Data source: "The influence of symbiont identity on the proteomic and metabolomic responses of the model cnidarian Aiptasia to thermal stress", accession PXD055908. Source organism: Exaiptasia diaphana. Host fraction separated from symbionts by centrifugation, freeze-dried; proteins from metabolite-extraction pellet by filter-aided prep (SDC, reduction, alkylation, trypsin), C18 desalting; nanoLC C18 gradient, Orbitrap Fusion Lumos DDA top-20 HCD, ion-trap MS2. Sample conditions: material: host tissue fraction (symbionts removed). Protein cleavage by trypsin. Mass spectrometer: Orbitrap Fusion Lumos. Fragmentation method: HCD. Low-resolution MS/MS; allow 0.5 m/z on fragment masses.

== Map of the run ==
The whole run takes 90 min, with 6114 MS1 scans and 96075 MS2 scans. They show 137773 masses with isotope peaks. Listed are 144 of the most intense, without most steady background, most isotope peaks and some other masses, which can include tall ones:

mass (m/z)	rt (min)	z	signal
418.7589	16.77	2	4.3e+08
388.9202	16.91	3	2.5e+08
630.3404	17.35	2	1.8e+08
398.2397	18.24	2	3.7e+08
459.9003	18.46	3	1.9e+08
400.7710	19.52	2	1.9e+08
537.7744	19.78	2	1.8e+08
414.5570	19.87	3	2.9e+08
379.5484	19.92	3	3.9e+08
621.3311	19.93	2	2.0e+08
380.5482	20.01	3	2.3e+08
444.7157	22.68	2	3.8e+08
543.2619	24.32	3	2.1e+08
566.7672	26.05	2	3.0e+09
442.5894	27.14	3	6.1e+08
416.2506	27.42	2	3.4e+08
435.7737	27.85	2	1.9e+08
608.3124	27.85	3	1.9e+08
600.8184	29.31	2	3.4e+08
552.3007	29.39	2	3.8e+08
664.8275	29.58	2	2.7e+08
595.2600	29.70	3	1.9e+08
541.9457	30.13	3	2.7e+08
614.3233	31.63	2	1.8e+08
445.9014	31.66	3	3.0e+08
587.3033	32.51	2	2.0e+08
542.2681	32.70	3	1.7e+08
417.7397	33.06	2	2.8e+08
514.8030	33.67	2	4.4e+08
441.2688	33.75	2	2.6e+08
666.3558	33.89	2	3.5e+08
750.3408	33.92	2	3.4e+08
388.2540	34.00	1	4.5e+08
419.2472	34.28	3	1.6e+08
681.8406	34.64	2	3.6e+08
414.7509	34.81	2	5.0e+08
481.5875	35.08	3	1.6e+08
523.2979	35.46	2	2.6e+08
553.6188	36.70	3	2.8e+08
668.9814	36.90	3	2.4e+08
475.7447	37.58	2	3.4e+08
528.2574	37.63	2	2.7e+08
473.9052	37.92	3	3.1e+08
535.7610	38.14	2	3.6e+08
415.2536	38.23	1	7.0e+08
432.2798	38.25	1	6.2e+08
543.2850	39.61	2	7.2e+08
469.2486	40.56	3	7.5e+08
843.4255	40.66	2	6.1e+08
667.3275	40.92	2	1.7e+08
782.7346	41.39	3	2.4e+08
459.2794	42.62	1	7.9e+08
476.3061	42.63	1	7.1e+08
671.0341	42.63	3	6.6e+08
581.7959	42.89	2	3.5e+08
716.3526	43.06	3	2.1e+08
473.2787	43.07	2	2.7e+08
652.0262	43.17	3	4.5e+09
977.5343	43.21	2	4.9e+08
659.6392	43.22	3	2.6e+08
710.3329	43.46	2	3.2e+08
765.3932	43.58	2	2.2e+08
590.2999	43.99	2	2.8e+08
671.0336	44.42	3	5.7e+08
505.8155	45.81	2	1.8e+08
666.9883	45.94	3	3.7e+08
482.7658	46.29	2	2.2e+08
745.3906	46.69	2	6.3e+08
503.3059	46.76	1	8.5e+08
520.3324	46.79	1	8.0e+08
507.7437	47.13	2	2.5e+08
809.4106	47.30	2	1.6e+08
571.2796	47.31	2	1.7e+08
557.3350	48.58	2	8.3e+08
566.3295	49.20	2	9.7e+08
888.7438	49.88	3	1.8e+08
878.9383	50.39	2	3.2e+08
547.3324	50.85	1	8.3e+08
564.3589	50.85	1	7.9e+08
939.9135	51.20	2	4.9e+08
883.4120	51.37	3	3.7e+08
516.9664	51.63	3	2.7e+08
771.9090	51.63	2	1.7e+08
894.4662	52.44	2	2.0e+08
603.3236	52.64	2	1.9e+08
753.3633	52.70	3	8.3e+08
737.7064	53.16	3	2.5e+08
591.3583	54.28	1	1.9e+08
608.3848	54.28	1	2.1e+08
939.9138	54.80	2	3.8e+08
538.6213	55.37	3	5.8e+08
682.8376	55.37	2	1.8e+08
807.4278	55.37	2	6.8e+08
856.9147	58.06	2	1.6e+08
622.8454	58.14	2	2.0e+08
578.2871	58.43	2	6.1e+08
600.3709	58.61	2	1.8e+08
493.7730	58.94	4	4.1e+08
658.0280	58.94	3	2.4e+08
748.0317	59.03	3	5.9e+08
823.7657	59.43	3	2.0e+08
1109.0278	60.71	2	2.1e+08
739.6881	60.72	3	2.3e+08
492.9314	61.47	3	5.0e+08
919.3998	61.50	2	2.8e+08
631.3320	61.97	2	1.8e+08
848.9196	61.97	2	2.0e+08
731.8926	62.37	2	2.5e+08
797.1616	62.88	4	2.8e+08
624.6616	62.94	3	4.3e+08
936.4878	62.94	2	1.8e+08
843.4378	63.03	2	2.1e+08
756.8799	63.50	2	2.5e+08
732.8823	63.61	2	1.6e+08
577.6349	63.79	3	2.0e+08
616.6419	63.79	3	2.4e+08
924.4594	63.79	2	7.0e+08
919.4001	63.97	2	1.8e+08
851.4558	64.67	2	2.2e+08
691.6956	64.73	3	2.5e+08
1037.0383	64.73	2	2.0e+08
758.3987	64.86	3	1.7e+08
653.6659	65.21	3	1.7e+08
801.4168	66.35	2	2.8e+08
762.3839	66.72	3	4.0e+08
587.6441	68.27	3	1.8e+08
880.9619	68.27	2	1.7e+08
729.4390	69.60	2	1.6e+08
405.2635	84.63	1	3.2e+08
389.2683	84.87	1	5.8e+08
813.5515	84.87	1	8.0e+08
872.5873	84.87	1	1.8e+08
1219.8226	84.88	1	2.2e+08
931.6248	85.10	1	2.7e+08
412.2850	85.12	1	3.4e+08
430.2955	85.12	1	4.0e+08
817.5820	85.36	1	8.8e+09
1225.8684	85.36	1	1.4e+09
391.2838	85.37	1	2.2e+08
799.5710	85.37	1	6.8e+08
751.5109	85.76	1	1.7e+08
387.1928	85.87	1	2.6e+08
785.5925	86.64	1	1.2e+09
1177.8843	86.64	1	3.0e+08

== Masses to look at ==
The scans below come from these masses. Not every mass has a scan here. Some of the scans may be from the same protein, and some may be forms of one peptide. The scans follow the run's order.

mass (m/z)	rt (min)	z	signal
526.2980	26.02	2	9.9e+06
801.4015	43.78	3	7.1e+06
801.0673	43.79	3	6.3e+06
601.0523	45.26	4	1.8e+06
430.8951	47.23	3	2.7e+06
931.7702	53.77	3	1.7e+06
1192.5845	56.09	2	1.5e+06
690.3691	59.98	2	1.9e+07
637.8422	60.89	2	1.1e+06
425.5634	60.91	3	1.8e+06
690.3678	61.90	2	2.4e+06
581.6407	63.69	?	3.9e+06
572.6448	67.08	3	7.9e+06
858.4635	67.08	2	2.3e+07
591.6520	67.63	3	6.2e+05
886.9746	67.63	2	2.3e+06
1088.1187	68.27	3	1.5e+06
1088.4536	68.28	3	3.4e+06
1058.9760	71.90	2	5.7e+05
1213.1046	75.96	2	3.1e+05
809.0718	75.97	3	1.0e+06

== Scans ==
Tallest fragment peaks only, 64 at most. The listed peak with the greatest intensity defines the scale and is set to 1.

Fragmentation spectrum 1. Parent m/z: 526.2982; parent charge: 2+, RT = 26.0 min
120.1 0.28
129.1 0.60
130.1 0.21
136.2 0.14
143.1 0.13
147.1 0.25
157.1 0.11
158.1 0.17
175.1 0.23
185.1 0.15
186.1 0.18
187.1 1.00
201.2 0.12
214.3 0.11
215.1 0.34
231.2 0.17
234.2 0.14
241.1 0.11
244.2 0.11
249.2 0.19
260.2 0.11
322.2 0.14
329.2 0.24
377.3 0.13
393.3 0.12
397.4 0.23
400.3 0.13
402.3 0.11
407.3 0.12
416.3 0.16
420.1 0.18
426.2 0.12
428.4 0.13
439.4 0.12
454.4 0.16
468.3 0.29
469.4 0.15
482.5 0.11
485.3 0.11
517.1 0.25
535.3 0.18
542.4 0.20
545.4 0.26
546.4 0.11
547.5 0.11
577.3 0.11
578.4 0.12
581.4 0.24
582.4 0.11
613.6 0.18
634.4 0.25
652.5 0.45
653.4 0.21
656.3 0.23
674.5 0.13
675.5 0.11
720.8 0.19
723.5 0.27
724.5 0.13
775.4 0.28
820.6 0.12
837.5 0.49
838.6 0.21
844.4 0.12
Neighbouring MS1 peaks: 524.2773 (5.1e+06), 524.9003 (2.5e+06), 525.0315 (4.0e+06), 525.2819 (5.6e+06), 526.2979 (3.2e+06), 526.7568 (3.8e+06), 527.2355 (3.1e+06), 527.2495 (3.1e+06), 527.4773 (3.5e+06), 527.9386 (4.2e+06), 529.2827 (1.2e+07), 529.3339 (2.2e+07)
Fragment annotation:
147.1	y1 +K
260.2	y2 +I
397.4	y3 +H
468.3	y4 +A
581.4	y5 +I
652.5	y6 +A
723.5	y7 +A
837.5	y8 +N
215.1	b2 +DV
329.2	b3 +N
400.3	b4 +A
129.1	y1-18
775.4	b8-17
187.1	a2
582.4	y5 13C
653.4	y6 13C
724.5	y7 13C
838.6	y8 13C
Suggested sequence: DVNAAIAHIK [0.99]
From: a variant or close relative of Uncharacterized protein (A0A913YRW5)

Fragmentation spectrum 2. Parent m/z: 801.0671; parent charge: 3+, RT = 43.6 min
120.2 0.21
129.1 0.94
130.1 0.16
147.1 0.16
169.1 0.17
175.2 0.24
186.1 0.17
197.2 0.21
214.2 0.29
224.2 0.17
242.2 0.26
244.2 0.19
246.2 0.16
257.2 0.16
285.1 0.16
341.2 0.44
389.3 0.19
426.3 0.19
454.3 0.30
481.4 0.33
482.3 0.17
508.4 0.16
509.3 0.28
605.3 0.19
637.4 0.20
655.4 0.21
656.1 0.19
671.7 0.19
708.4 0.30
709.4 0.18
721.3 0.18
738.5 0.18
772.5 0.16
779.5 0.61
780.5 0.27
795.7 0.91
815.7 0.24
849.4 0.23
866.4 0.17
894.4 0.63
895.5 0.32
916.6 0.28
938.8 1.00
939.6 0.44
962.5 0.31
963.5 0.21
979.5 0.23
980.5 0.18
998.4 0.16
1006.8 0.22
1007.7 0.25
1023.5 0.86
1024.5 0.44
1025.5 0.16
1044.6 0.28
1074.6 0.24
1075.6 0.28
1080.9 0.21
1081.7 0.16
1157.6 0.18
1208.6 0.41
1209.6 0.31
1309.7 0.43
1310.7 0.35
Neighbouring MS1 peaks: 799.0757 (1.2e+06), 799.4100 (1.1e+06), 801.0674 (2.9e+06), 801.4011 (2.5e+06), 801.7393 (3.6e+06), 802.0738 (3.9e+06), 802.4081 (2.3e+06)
Fragment annotation:
175.2	y1 +R
246.2	y2 +A
637.4	y5 +NNY
708.4	y6 +A
779.5	y7 +A
894.4	y8 +D
1023.5	y9 +E
1208.6	y11 +GK
1309.7	y12 +T
655.4	y12^2+
938.8	y17^2+
671.7	y18^3+ +H
1080.9	y19^2+ +F
242.2	b2 +QL
389.3	b3 +F
738.5	b6 +HPD
866.4	b7 +Q
979.5	b8 +L
224.2	b2-18
509.3	b4-17
721.3	b6-17
849.4	b7-17
962.5	b8-17
1074.6	b9-18
1075.6	b9-17
214.2	a2
120.2	imm F
709.4	y6 13C
780.5	y7 13C
895.5	y8 13C
963.5	b8-17 13C
980.5	b8 13C
1024.5	y9 13C
1209.6	y11 13C
1310.7	y12 13C
Suggested sequence: QLFHPDQLITGKEDAANNYAR [0.50] / QLFHPDQLLTGKEDAANNYAR [0.50]
From: a variant or close relative of Uncharacterized protein (A0A913YRW5)

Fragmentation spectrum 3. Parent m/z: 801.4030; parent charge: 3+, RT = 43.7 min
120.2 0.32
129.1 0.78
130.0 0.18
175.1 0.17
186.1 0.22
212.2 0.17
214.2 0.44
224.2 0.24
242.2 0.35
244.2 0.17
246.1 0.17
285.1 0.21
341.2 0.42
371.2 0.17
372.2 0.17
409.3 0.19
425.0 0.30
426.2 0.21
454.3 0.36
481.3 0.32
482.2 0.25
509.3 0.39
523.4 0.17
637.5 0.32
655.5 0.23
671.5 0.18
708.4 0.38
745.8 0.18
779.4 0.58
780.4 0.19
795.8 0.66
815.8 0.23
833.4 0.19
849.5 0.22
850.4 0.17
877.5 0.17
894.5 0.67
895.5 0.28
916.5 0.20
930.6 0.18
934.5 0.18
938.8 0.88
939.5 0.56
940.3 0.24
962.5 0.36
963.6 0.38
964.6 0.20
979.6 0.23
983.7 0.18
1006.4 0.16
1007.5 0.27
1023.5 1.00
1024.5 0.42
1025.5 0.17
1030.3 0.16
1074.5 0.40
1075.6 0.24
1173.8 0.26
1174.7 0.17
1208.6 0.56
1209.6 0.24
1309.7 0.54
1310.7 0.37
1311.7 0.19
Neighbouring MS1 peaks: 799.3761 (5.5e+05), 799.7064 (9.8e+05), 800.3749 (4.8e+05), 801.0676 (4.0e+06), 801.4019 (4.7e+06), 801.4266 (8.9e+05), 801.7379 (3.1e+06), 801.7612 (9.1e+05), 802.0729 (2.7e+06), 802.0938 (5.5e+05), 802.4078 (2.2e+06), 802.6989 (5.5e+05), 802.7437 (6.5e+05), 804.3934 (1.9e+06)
Fragment annotation:
175.1	y1 +R
246.1	y2 +A
409.3	y3 +Y
523.4	y4 +N
637.5	y5 +N
708.4	y6 +A
779.4	y7 +A
894.5	y8 +D
1023.5	y9 +E
1208.6	y11 +GK
1309.7	y12 +T
655.5	y12^2+
938.8	y17^2+
1007.5	y18^2+ +H
242.2	b2 +QL
979.6	b8
877.5	y8-17
1006.4	y9-17
224.2	b2-18
371.2	b3-18
372.2	b3-17
509.3	b4-17
849.5	b7-17
962.5	b8-17
214.2	a2
120.2	imm F
780.4	y7 13C
895.5	y8 13C
1024.5	y9 13C
1209.6	y11 13C
1310.7	y12 13C
Suggested sequence: QLFHPDQLLTGKEDAANNYAR selected as M+1 [0.70] / QLFHPDQLITGKEDAANNYAR selected as M+1 [0.25]
From: a variant or close relative of Uncharacterized protein (A0A913YRW5)

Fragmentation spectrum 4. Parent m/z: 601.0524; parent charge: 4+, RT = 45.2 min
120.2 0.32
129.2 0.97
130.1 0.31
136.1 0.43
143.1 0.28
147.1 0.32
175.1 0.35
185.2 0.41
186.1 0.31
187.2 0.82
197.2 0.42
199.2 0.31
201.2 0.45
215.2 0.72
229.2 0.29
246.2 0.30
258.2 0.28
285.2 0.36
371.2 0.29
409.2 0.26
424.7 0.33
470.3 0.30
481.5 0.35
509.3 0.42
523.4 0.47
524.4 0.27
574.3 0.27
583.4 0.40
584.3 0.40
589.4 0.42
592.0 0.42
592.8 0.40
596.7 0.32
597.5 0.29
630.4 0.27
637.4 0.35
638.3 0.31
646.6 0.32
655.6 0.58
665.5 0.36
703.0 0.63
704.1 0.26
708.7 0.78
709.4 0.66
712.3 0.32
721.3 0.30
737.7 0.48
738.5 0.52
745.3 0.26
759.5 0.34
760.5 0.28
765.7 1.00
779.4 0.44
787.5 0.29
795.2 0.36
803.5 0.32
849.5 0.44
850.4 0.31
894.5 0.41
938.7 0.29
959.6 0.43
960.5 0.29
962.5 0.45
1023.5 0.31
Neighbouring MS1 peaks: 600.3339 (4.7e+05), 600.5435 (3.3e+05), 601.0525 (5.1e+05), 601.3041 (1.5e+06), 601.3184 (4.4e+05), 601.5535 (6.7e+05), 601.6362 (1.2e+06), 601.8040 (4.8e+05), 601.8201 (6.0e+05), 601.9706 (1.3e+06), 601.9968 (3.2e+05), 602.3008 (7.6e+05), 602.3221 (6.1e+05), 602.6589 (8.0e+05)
Fragment annotation:
175.1	y1 +R
246.2	y2 +A
409.2	y3 +Y
523.4	y4 +N
637.4	y5 +N
779.4	y7 +AA
894.5	y8 +D
1023.5	y9 +E
655.6	y12^2+ +TGK
712.3	y13^2+ +I
938.7	y17^2+
738.5	b6
229.2	y2-17
371.2	b3-18
745.3	b13-18^2+
120.2	imm F
136.1	imm Y
Suggested sequence: QLFHPDQLITGKEDAANNYAR [0.50] / QLFHPDQLLTGKEDAANNYAR [0.50]
From: a variant or close relative of Uncharacterized protein (A0A913YRW5)

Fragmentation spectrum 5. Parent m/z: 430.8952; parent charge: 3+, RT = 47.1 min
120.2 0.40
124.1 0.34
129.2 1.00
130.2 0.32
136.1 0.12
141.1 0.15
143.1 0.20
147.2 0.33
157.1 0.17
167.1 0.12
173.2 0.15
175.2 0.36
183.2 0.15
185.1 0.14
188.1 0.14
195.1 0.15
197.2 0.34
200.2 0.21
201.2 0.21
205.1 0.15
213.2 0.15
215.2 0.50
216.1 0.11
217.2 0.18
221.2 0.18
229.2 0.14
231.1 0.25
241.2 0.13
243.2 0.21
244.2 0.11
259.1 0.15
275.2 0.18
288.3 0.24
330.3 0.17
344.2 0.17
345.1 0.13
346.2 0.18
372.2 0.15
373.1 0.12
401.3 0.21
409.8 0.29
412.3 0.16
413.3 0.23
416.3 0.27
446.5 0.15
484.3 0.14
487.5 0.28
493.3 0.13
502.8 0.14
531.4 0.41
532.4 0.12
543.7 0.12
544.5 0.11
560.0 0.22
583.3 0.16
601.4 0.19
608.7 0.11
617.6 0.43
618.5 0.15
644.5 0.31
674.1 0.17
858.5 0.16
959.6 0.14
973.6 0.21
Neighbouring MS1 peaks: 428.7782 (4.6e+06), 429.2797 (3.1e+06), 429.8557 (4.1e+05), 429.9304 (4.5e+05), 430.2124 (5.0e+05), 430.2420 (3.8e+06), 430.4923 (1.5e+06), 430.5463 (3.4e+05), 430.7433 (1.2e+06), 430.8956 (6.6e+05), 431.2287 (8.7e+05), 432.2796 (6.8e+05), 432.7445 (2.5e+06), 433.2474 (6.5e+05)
Fragment annotation:
175.2	y1 +R
288.3	y2 +I
416.3	y3 +K
531.4	y4 +D
644.5	y5 +L
858.5	y7 +DV
973.6	y8 +D
487.5	y8^2+
617.6	y10^2+ +M(ox)I
205.1	b2 +GM(ox)
532.4	y4 13C
Suggested sequence: GM(ox)IDDVLDKIR [0.99]
From: a variant or close relative of Uncharacterized protein (A0A913YRW5)

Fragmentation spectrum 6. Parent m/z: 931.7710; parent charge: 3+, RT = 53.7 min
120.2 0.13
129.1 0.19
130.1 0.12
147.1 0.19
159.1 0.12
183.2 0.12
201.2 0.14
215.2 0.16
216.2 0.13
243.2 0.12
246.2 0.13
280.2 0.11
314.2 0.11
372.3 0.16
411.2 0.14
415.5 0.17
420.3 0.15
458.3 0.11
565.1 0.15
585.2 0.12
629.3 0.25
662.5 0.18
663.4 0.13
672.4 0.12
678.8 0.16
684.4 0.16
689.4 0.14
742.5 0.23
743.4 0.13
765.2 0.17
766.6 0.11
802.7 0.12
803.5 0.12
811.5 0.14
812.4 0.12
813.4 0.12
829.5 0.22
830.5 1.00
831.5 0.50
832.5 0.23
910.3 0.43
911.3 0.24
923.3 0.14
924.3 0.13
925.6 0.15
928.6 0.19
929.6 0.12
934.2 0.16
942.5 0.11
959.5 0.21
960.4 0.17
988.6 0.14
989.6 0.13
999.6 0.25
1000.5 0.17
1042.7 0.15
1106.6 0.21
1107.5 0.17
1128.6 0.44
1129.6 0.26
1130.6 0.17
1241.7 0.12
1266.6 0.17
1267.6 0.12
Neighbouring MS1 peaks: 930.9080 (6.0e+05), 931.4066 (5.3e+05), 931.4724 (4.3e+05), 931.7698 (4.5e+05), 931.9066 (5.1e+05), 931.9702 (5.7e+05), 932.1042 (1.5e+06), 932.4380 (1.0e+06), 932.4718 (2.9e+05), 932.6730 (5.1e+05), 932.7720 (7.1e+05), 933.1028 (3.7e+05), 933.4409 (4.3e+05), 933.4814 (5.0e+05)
Fragment annotation:
147.1	y1 +K
246.2	y2 +V
830.5	y7
959.5	y8 +E
1106.6	y9 +F
1266.6	y10 +C(cam)
372.3	b3 +AYH
629.3	b5 +EQ
742.5	b6 +L
829.5	b7 +S
415.5	b7^2+
928.6	b8 +V
999.6	b9 +A
1128.6	b10 +E
565.1	b10^2+
1241.7	b11 +I
129.1	y1-18
811.5	b7-18
120.2	imm F
743.4	b6 13C
831.5	y7 13C
929.6	b8 13C
1000.5	b9 13C
1107.5	y9 13C
1129.6	b10 13C
1267.6	y10 13C
Suggested sequence: AYHEQLSVAEITNAC(cam)FEPPN(deam)QM(ox)VK [0.65] / AYHEQLSVAEITNAC(cam)FEPPNQ(deam)M(ox)VK [0.20]
From: a variant or close relative of Uncharacterized protein (A0A913YRW5)

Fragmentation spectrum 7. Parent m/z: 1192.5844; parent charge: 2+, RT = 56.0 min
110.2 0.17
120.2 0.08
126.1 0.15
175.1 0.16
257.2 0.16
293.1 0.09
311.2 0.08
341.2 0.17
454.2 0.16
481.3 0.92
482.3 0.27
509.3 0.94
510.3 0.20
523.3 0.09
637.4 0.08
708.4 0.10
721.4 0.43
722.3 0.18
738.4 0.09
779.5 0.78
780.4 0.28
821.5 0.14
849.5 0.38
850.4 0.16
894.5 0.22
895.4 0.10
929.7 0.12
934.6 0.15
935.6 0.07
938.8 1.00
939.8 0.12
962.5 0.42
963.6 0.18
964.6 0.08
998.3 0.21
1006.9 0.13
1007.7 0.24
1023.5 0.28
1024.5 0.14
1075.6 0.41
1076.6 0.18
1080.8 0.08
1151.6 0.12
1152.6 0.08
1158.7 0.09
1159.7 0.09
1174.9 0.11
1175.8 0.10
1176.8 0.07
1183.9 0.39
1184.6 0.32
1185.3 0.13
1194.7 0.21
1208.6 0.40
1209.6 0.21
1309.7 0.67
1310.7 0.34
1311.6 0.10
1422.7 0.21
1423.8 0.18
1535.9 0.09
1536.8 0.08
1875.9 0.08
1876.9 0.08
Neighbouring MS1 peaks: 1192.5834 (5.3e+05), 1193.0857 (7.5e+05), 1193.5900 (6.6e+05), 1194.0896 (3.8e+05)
Fragment annotation:
175.1	y1 +R
523.3	y4 +NYA
637.4	y5 +N
708.4	y6 +A
779.5	y7 +A
894.5	y8 +D
1023.5	y9 +E
1151.6	y10 +K
1208.6	y11 +G
1309.7	y12 +T
1422.7	y13 +I
1535.9	y14 +L
1875.9	y17 +PDQ
938.8	y17^2+
1006.9	y18^2+ +H
1080.8	y19^2+ +F
509.3	b4
721.4	b6 +PD
849.5	b7 +Q
962.5	b8 +L
1075.6	b9 +I
929.7	y17-18^2+
1158.7	b10-18
1159.7	b10-17
481.3	a4
821.5	a7
934.6	a8
1183.9	precursor-18^2+
110.2	imm H
120.2	imm F
510.3	b4 13C
722.3	b6 13C
780.4	y7 13C
850.4	b7 13C
895.4	y8 13C
963.6	b8 13C
1024.5	y9 13C
1076.6	b9 13C
1152.6	y10 13C
1209.6	y11 13C
1310.7	y12 13C
1423.8	y13 13C
1536.8	y14 13C
1876.9	y17 13C
Suggested sequence: (pyro)-QLFHPDQLITGKEDAANNYAR [0.50] / (pyro)-QLFHPDQLLTGKEDAANNYAR [0.50]
From: a variant or close relative of Uncharacterized protein (A0A913YRW5)

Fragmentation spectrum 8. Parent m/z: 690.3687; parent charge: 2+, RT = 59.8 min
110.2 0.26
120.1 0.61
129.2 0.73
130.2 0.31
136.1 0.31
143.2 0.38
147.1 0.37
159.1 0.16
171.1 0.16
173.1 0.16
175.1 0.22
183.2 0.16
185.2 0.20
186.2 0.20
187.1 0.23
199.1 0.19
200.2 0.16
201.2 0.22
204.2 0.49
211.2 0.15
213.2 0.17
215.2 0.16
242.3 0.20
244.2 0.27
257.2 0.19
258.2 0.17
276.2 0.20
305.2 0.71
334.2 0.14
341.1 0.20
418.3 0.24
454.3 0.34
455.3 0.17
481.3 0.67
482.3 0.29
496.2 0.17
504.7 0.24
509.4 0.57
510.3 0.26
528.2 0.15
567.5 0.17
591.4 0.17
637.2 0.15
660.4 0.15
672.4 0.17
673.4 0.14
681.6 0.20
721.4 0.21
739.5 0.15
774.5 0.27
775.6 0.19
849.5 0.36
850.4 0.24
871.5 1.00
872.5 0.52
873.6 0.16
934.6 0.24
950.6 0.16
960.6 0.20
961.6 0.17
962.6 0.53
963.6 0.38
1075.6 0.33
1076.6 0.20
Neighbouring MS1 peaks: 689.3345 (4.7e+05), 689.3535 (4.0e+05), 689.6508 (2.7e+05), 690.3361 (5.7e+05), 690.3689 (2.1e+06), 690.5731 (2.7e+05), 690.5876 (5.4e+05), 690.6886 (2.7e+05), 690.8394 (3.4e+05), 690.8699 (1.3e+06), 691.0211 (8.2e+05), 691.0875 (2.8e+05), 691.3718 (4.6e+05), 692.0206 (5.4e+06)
Fragment annotation:
147.1	y1 +K
204.2	y2 +G
305.2	y3 +T
418.3	y4 +I
774.5	y7 +DQL
871.5	y8 +P
509.4	b4
721.4	b6 +PD
849.5	b7 +Q
962.6	b8 +L
1075.6	b9 +I
129.2	y1-18
186.2	y2-18
481.3	a4
934.6	a8
681.6	precursor-18^2+
110.2	imm H
120.1	imm F
510.3	b4 13C
850.4	b7 13C
872.5	y8 13C
963.6	b8 13C
1076.6	b9 13C
Suggested sequence: (pyro)-QLFHPDQLITGK [0.50] / (pyro)-QLFHPDQLLTGK [0.50]
From: a variant or close relative of Uncharacterized protein (A0A913YRW5)

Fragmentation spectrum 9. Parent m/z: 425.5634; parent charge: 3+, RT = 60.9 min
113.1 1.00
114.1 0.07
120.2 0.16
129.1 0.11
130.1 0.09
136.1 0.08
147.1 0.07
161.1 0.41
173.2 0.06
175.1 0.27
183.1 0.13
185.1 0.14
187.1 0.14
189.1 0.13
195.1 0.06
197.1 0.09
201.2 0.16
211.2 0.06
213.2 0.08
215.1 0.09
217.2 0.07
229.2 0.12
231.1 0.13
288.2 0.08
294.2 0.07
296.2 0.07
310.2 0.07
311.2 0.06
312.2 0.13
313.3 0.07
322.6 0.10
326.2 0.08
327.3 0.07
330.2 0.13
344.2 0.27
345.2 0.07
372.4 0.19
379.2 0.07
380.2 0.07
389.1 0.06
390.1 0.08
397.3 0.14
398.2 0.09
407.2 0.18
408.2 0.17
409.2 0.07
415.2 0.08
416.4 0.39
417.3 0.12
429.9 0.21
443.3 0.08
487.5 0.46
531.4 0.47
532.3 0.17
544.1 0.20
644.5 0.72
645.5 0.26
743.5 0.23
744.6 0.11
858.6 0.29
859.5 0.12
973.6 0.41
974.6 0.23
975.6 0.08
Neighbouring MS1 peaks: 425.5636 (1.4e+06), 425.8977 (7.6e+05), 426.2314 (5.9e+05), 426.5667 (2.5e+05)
Relative to scan 5, this peptide measures about 16.00 Da lighter. Recurring here: that scan's y1, y2, y3, y4, y5, y7, y8 and y8^2+. Moved by the same mass: that scan's b2 to 189.1.
Fragment annotation:
175.1	y1 +R
288.2	y2 +I
416.4	y3 +K
531.4	y4 +D
644.5	y5 +L
743.5	y6 +V
372.4	y6^2+
858.6	y7 +D
429.9	y7^2+
973.6	y8 +D
487.5	y8^2+
544.1	y9^2+ +I
189.1	b2 +GM
161.1	a2
645.5	y5 13C
744.6	y6 13C
974.6	y8 13C
Suggested sequence: GMIDDVLDKIR [0.99]
From: a variant or close relative of Uncharacterized protein (A0A913YRW5)

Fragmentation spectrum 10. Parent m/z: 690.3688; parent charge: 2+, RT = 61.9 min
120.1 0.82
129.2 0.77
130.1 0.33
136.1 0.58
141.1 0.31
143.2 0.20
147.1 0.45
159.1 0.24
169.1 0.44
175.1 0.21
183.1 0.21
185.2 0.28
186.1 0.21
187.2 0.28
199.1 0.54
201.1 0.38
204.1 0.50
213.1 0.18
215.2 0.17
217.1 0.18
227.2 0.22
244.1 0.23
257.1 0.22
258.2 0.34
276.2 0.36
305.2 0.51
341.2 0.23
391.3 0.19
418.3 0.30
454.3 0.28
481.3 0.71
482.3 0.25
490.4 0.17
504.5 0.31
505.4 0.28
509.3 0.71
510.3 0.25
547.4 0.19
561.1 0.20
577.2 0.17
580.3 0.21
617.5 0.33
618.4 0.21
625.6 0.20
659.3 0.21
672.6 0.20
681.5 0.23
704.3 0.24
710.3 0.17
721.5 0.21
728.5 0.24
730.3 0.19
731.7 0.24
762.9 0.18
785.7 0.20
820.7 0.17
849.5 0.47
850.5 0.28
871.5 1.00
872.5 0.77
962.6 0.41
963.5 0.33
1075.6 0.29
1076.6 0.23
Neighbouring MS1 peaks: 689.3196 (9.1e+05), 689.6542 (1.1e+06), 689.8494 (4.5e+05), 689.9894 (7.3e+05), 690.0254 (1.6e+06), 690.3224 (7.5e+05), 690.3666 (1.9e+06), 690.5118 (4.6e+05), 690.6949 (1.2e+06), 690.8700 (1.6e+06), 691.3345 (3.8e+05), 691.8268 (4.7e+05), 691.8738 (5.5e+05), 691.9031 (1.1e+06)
Fragment annotation:
147.1	y1 +K
204.1	y2 +G
305.2	y3 +T
418.3	y4 +I
659.3	y6 +QL
871.5	y8 +PD
509.3	b4
721.5	b6 +PD
849.5	b7 +Q
962.6	b8 +L
1075.6	b9 +I
617.5	b11^2+ +TG
129.2	y1-18
187.2	y2-17
704.3	b6-17
481.3	a4
681.5	precursor-18^2+
120.1	imm F
510.3	b4 13C
850.5	b7 13C
1076.6	b9 13C
Suggested sequence: (pyro)-QLFHPDQLITGK [0.50] / (pyro)-QLFHPDQLLTGK [0.50]
From: a variant or close relative of Uncharacterized protein (A0A913YRW5)

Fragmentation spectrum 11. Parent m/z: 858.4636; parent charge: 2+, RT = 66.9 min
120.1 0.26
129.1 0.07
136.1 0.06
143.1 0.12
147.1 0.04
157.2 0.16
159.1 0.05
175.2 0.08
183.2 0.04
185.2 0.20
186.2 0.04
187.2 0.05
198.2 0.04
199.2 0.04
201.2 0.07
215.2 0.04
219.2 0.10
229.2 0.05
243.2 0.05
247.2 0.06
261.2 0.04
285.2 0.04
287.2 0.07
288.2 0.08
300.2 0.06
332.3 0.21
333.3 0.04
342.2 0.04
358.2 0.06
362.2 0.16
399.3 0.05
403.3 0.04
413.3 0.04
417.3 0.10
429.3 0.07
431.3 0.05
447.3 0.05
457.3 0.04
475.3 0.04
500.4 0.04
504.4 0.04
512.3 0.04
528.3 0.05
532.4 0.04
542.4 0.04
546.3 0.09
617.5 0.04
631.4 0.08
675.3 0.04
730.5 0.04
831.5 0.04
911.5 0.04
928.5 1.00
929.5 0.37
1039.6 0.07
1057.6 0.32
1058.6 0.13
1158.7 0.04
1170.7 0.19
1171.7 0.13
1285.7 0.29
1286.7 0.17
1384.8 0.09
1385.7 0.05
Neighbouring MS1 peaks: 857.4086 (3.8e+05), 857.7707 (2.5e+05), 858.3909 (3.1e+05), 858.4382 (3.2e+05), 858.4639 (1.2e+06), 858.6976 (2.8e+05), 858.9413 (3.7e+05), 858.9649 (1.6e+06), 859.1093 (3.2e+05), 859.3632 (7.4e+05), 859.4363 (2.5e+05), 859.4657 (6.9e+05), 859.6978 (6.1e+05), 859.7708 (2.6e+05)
Fragment annotation:
175.2	y1 +R
288.2	y2 +I
417.3	y3 +E
532.4	y4 +D
730.5	y6 +VV
831.5	y7 +T
928.5	y8 +P
1057.6	y9 +E
1170.7	y10 +L
1285.7	y11 +D
1384.8	y12 +V
185.2	b2 +AI
332.3	b3 +F
431.3	b4 +V
546.3	b5 +D
399.3	y3-18
911.5	y8-17
1039.6	y9-18
413.3	b4-18
528.3	b5-18
403.3	a4
157.2	a2 or y1-18
631.4	y5 or a6
120.1	imm F
929.5	y8 13C
1058.6	y9 13C
1171.7	y10 13C
1286.7	y11 13C
1385.7	y12 13C
Suggested sequence: AIFVDLEPTVVDEIR [0.99]
From: a variant or close relative of Uncharacterized protein (A0A913YRW5)

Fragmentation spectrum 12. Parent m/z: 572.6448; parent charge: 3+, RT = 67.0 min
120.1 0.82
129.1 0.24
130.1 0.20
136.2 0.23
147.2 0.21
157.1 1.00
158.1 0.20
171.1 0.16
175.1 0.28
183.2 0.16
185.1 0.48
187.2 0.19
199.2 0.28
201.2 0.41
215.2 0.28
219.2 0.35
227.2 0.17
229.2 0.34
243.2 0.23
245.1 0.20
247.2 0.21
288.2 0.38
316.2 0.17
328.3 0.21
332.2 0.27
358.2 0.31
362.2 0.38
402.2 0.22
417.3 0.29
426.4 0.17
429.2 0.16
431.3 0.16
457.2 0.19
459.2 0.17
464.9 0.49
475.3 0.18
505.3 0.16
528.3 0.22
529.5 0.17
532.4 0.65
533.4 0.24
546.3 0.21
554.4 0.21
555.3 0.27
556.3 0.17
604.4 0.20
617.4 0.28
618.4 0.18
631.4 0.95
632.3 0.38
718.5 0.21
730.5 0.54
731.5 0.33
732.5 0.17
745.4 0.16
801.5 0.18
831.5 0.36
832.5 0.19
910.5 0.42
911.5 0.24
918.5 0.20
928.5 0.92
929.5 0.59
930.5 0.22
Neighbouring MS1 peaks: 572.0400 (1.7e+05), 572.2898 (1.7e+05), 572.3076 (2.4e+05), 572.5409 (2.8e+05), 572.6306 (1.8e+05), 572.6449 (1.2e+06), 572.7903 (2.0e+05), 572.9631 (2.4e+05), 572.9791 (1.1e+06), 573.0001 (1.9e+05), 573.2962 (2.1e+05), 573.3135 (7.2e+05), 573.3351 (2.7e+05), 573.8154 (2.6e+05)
Same neutral mass as scan 11, in a different charge state and at about the same time. Shared peaks include that scan's b5, y1, y2, y3, y4, y6, y7 and y8.
Fragment annotation:
175.1	y1 +R
288.2	y2 +I
417.3	y3 +E
532.4	y4 +D
631.4	y5 +V
316.2	y5^2+
730.5	y6 +V
831.5	y7 +T
928.5	y8 +P
464.9	y8^2+
185.1	b2 +AI
332.2	b3 +F
431.3	b4 +V
546.3	b5 +D
528.3	b5-18
157.1	a2 or y1-18
120.1	imm F
533.4	y4 13C
632.3	y5 13C
731.5	y6 13C
832.5	y7 13C
929.5	y8 13C
Suggested sequence: AIFVDLEPTVVDEIR [0.99]
From: a variant or close relative of Uncharacterized protein (A0A913YRW5)

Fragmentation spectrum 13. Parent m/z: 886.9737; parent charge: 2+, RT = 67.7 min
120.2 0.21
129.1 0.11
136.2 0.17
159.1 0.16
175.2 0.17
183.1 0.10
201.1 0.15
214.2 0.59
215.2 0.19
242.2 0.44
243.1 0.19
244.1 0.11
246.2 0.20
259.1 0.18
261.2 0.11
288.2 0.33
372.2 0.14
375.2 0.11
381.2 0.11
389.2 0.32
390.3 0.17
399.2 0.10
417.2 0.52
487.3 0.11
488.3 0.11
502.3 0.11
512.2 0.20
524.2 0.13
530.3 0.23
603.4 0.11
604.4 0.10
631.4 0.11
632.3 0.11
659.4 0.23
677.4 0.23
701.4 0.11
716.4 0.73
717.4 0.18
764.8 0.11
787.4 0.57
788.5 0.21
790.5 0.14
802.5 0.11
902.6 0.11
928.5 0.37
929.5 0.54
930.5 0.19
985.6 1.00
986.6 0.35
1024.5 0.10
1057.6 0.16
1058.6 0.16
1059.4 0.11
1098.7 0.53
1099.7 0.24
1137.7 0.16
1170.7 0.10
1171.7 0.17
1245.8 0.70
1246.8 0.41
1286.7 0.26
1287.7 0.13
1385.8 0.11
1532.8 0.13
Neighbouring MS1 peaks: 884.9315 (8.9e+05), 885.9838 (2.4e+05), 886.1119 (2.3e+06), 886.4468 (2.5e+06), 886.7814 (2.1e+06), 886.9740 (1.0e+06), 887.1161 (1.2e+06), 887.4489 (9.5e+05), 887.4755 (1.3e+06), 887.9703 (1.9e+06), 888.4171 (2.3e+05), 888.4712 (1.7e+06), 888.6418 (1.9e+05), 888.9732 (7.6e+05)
Compared with scan 11, this peptide measures about 57.02 Da heavier. Shared peaks include that scan's y1, y2, y3, y8, y9 and y10. Shifted by that mass: that scan's b2 to 242.2, b3 to 389.2, b4 to 488.3, b5 to 603.4.
Fragment annotation:
175.2	y1 +R
288.2	y2 +I
417.2	y3 +E
631.4	y5 +VD
928.5	y8 +PTV
1057.6	y9 +E
1170.7	y10 +L
129.1	b1 +(cam)-A
242.2	b2 +I
389.2	b3 +F
488.3	b4 +V
603.4	b5 +D
716.4	b6 +L
399.2	y3-18
372.2	b3-17
214.2	a2
120.2	imm F
717.4	b6 13C
Suggested sequence: (cam)-AIFVDLEPTVVDEIR [0.85]
From: a variant or close relative of Uncharacterized protein (A0A913YRW5)

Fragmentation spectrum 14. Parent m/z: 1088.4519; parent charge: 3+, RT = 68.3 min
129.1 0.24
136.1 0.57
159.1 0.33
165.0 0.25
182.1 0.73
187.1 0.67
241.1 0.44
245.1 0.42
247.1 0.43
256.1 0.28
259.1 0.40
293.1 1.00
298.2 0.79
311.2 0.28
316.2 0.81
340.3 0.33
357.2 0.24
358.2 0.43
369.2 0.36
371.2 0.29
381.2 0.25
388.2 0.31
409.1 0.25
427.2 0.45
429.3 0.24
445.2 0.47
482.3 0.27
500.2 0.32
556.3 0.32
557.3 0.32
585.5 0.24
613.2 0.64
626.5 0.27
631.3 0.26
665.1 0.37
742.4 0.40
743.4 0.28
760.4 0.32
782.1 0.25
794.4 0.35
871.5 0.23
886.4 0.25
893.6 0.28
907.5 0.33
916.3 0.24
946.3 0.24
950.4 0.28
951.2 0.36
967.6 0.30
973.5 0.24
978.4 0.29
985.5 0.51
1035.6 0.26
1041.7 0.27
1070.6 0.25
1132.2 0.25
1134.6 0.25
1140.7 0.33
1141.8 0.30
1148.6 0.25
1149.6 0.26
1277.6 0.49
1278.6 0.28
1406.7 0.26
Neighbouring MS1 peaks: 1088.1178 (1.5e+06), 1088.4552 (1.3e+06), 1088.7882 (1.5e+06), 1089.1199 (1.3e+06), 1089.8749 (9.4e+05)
Fragment annotation:
182.1	y1 +Y
311.2	y2 +E
245.1	b2 +ED
358.2	b3 +L
429.3	b4 +A
500.2	b5 +A
613.2	b6 +L
742.4	b7 +E
985.5	b9 +KD
1148.6	b10 +Y
1277.6	b11 +E
1406.7	b12 +E
782.1	b14^2+ +VG
136.1	imm Y
1278.6	b11 13C
Suggested sequence: EDLAALEKDYEEVGVDSAEEEGEEEGEEY selected as M+1 [0.99]
From: Uncharacterized protein (A0A913YRW5)

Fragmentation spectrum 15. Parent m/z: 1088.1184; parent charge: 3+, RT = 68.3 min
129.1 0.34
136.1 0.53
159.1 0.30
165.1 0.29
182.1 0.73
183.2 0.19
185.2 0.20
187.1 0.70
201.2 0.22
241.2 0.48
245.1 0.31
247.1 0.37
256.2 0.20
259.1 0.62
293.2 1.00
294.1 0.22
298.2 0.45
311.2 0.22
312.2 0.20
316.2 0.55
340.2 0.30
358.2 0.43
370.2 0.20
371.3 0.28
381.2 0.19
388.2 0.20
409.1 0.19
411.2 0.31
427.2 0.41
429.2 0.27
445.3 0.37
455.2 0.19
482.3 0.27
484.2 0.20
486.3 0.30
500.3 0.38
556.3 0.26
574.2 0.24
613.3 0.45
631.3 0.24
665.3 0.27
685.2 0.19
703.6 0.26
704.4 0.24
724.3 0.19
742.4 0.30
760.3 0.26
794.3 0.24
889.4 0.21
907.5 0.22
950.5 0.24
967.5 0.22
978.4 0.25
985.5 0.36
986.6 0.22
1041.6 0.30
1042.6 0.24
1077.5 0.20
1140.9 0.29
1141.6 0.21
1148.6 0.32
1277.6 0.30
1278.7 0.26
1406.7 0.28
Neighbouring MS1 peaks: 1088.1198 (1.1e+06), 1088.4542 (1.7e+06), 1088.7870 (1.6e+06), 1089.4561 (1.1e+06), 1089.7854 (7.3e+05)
Fragment annotation:
182.1	y1 +Y
311.2	y2 +E
245.1	b2 +ED
358.2	b3 +L
429.2	b4 +A
500.3	b5 +A
613.3	b6 +L
742.4	b7 +E
985.5	b9 +KD
1148.6	b10 +Y
1277.6	b11 +E
1406.7	b12 +E
293.2	y2-18
340.2	b3-18
411.2	b4-18
482.3	b5-18
724.3	b7-18
967.5	b9-18
136.1	imm Y
986.6	b9 13C
1278.7	b11 13C
Suggested sequence: EDLAALEKDYEEVGVDSAEEEGEEEGEEY [0.90]
From: Uncharacterized protein (A0A913YRW5)

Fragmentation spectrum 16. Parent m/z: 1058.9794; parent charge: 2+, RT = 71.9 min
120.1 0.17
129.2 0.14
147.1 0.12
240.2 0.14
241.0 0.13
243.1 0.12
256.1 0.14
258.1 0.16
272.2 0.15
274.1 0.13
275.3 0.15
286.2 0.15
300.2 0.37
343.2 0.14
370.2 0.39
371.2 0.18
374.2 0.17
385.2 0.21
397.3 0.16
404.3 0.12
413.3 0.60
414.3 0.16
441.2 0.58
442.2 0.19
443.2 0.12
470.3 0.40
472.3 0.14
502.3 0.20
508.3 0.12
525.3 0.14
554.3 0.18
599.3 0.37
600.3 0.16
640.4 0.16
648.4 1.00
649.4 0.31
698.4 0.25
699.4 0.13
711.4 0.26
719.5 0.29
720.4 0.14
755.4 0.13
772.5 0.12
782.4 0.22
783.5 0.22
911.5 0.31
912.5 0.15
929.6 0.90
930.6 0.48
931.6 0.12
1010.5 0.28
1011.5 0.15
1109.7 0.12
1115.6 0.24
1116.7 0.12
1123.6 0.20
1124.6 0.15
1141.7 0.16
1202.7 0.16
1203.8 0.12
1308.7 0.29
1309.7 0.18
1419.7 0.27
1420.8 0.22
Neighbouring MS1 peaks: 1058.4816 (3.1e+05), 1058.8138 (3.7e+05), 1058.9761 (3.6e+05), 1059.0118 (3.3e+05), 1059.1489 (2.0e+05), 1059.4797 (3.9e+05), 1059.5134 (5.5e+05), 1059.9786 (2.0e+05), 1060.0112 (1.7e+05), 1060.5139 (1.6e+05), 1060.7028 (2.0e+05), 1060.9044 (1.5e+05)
Fragment annotation:
147.1	y1 +K
397.3	y3 +YS
525.3	y4 +Q
640.4	y5 +D
711.4	y6 +A
782.4	y7 +A
911.5	y8 +E
1010.5	y9 +V
1123.6	y10 +L
1308.7	y12 +GQ
274.1	b3 +GTD
129.2	y1-18
256.1	b3-18
508.3	a5 or y4-17
120.1	imm F
912.5	y8 13C
1011.5	y9 13C
1124.6	y10 13C
1309.7	y12 13C
Suggested sequence: GTDFDSWGQLVEAADQYSK [0.90]
From: C2 Aida-type domain-containing protein (A0A913Y237)

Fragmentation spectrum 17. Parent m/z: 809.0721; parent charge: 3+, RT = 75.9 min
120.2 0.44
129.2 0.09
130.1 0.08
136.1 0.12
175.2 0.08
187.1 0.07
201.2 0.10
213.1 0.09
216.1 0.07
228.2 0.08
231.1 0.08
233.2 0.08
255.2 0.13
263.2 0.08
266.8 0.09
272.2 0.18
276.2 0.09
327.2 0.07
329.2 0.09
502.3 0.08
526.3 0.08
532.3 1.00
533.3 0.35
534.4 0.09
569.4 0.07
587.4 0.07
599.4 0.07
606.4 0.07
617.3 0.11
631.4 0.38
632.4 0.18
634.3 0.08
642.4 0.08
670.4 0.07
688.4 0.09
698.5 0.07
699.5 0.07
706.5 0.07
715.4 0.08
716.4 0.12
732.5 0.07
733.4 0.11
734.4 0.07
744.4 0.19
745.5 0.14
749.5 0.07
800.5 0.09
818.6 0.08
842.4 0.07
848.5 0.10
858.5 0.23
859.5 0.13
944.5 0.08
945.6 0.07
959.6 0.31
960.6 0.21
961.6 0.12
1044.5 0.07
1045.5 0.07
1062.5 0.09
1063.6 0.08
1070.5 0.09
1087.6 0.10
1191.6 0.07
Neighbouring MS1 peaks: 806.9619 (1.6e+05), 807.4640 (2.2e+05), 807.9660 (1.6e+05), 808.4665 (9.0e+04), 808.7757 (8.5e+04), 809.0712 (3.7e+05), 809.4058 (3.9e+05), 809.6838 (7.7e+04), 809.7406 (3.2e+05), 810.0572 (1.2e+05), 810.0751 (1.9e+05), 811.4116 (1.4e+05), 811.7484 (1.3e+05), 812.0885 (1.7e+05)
Fragment annotation:
175.2	y1 +R
272.2	y2 +P
532.3	y4 +PY
266.8	y4^2+
631.4	y5 +V
744.4	y6 +L
858.5	y7 +N
959.6	y8 +T
1087.6	y9 +Q
263.2	b2 +FD
634.3	b6
733.4	b7 +V
848.5	b8 +D
1062.5	b10 +LT
1191.6	b11 +E
255.2	y2-17
1070.5	y9-17
502.3	b5-18
617.3	b6-17
715.4	b7-18
716.4	b7-17
1045.5	b10-17
587.4	b11-18^2+
606.4	a6
120.2	imm F
136.1	imm Y
533.3	y4 13C
632.4	y5 13C
734.4	b7 13C
859.5	y7 13C
960.6	y8 13C
Suggested sequence: FDGSLNVDLTEFQTNLVPYPR [0.99]
From: a variant or close relative of Uncharacterized protein (A0A913YRW5)

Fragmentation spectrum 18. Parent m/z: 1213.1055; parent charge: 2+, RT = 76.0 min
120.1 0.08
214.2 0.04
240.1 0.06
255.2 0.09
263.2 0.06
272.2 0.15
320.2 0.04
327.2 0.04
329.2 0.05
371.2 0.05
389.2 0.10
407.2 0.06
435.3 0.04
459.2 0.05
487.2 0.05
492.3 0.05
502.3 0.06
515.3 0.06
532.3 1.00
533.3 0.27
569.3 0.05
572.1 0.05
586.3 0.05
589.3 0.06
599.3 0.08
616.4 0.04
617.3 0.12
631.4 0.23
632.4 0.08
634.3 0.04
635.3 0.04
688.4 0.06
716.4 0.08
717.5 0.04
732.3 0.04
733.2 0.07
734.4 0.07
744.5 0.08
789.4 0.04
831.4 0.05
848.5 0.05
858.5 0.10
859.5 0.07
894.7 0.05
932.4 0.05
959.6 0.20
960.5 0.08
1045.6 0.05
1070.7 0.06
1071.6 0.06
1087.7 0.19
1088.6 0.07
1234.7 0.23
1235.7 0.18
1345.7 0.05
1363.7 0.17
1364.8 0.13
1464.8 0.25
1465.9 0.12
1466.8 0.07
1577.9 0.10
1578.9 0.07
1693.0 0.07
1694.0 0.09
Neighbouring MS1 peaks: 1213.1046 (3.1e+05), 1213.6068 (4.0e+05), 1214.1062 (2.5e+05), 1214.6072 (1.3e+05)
Same neutral mass as scan 17, at another charge and at about the same time. The peaks in common include scan 17's b8, y2, y4, y5, y6, y7, y8 and y9.
Fragment annotation:
272.2	y2 +PR
435.3	y3 +Y
532.3	y4 +P
631.4	y5 +V
744.5	y6 +L
858.5	y7 +N
959.6	y8 +T
1087.7	y9 +Q
1234.7	y10 +F
1363.7	y11 +E
1464.8	y12 +T
1577.9	y13 +L
789.4	y13^2+
1693.0	y14 +D
263.2	b2 +FD
320.2	b3 +G
407.2	b4 +S
634.3	b6 +LN
848.5	b8 +VD
255.2	y2-17
515.3	y4-17
1070.7	y9-17
1345.7	y11-18
389.2	b4-18
502.3	b5-18
616.4	b6-18
617.3	b6-17
716.4	b7-17
831.4	b8-17
1045.6	b10-17
492.3	a5
533.3	y4 13C
632.4	y5 13C
717.5	b7-17 13C
859.5	y7 13C
960.5	y8 13C
1088.6	y9 13C
1235.7	y10 13C
1364.8	y11 13C
1465.9	y12 13C
1578.9	y13 13C
1694.0	y14 13C
Suggested sequence: FDGSLNVDLTEFQTNLVPYPR [0.99]
From: a variant or close relative of Uncharacterized protein (A0A913YRW5)

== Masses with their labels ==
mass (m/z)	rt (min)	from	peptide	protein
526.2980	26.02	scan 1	DVNAAIAHIK	a variant or close relative of Uncharacterized protein (A0A913YRW5)
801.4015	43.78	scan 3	QLFHPDQLLTGKEDAANNYAR selected as M+1 (I or L uncertain)	a variant or close relative of Uncharacterized protein (A0A913YRW5)
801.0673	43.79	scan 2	QLFHPDQLITGKEDAANNYAR (I or L uncertain)	a variant or close relative of Uncharacterized protein (A0A913YRW5)
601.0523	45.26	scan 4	QLFHPDQLITGKEDAANNYAR (I or L uncertain)	a variant or close relative of Uncharacterized protein (A0A913YRW5)
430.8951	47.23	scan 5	GM(ox)IDDVLDKIR	a variant or close relative of Uncharacterized protein (A0A913YRW5)
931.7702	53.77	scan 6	AYHEQLSVAEITNAC(cam)FEPPN(deam)QM(ox)VK (uncertain)	a variant or close relative of Uncharacterized protein (A0A913YRW5)
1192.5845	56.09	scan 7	(pyro)-QLFHPDQLITGKEDAANNYAR (I or L uncertain)	a variant or close relative of Uncharacterized protein (A0A913YRW5)
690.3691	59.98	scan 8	(pyro)-QLFHPDQLITGK (I or L uncertain)	a variant or close relative of Uncharacterized protein (A0A913YRW5)
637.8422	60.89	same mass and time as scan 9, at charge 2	GMIDDVLDKIR	a variant or close relative of Uncharacterized protein (A0A913YRW5)
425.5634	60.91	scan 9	GMIDDVLDKIR	a variant or close relative of Uncharacterized protein (A0A913YRW5)
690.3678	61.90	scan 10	(pyro)-QLFHPDQLITGK (I or L uncertain)	a variant or close relative of Uncharacterized protein (A0A913YRW5)
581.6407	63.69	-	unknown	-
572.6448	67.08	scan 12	AIFVDLEPTVVDEIR	a variant or close relative of Uncharacterized protein (A0A913YRW5)
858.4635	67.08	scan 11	AIFVDLEPTVVDEIR	a variant or close relative of Uncharacterized protein (A0A913YRW5)
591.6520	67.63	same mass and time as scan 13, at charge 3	(cam)-AIFVDLEPTVVDEIR	a variant or close relative of Uncharacterized protein (A0A913YRW5)
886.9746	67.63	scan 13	(cam)-AIFVDLEPTVVDEIR	a variant or close relative of Uncharacterized protein (A0A913YRW5)
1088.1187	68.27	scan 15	EDLAALEKDYEEVGVDSAEEEGEEEGEEY	Uncharacterized protein (A0A913YRW5)
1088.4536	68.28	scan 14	EDLAALEKDYEEVGVDSAEEEGEEEGEEY selected as M+1	Uncharacterized protein (A0A913YRW5)
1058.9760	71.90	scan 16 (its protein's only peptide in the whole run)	GTDFDSWGQLVEAADQYSK	C2 Aida-type domain-containing protein (A0A913Y237) (rests on one peptide)
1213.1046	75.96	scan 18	FDGSLNVDLTEFQTNLVPYPR	a variant or close relative of Uncharacterized protein (A0A913YRW5)
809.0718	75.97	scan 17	FDGSLNVDLTEFQTNLVPYPR	a variant or close relative of Uncharacterized protein (A0A913YRW5)

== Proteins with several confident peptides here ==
- Scans 1, 2, 3, 4, 5, 6, 7, 8, 9, 10, 11, 12, 13, 14, 15, 17 and 18: 9 peptides of Uncharacterized protein (A0A913YRW5) or of its close relatives.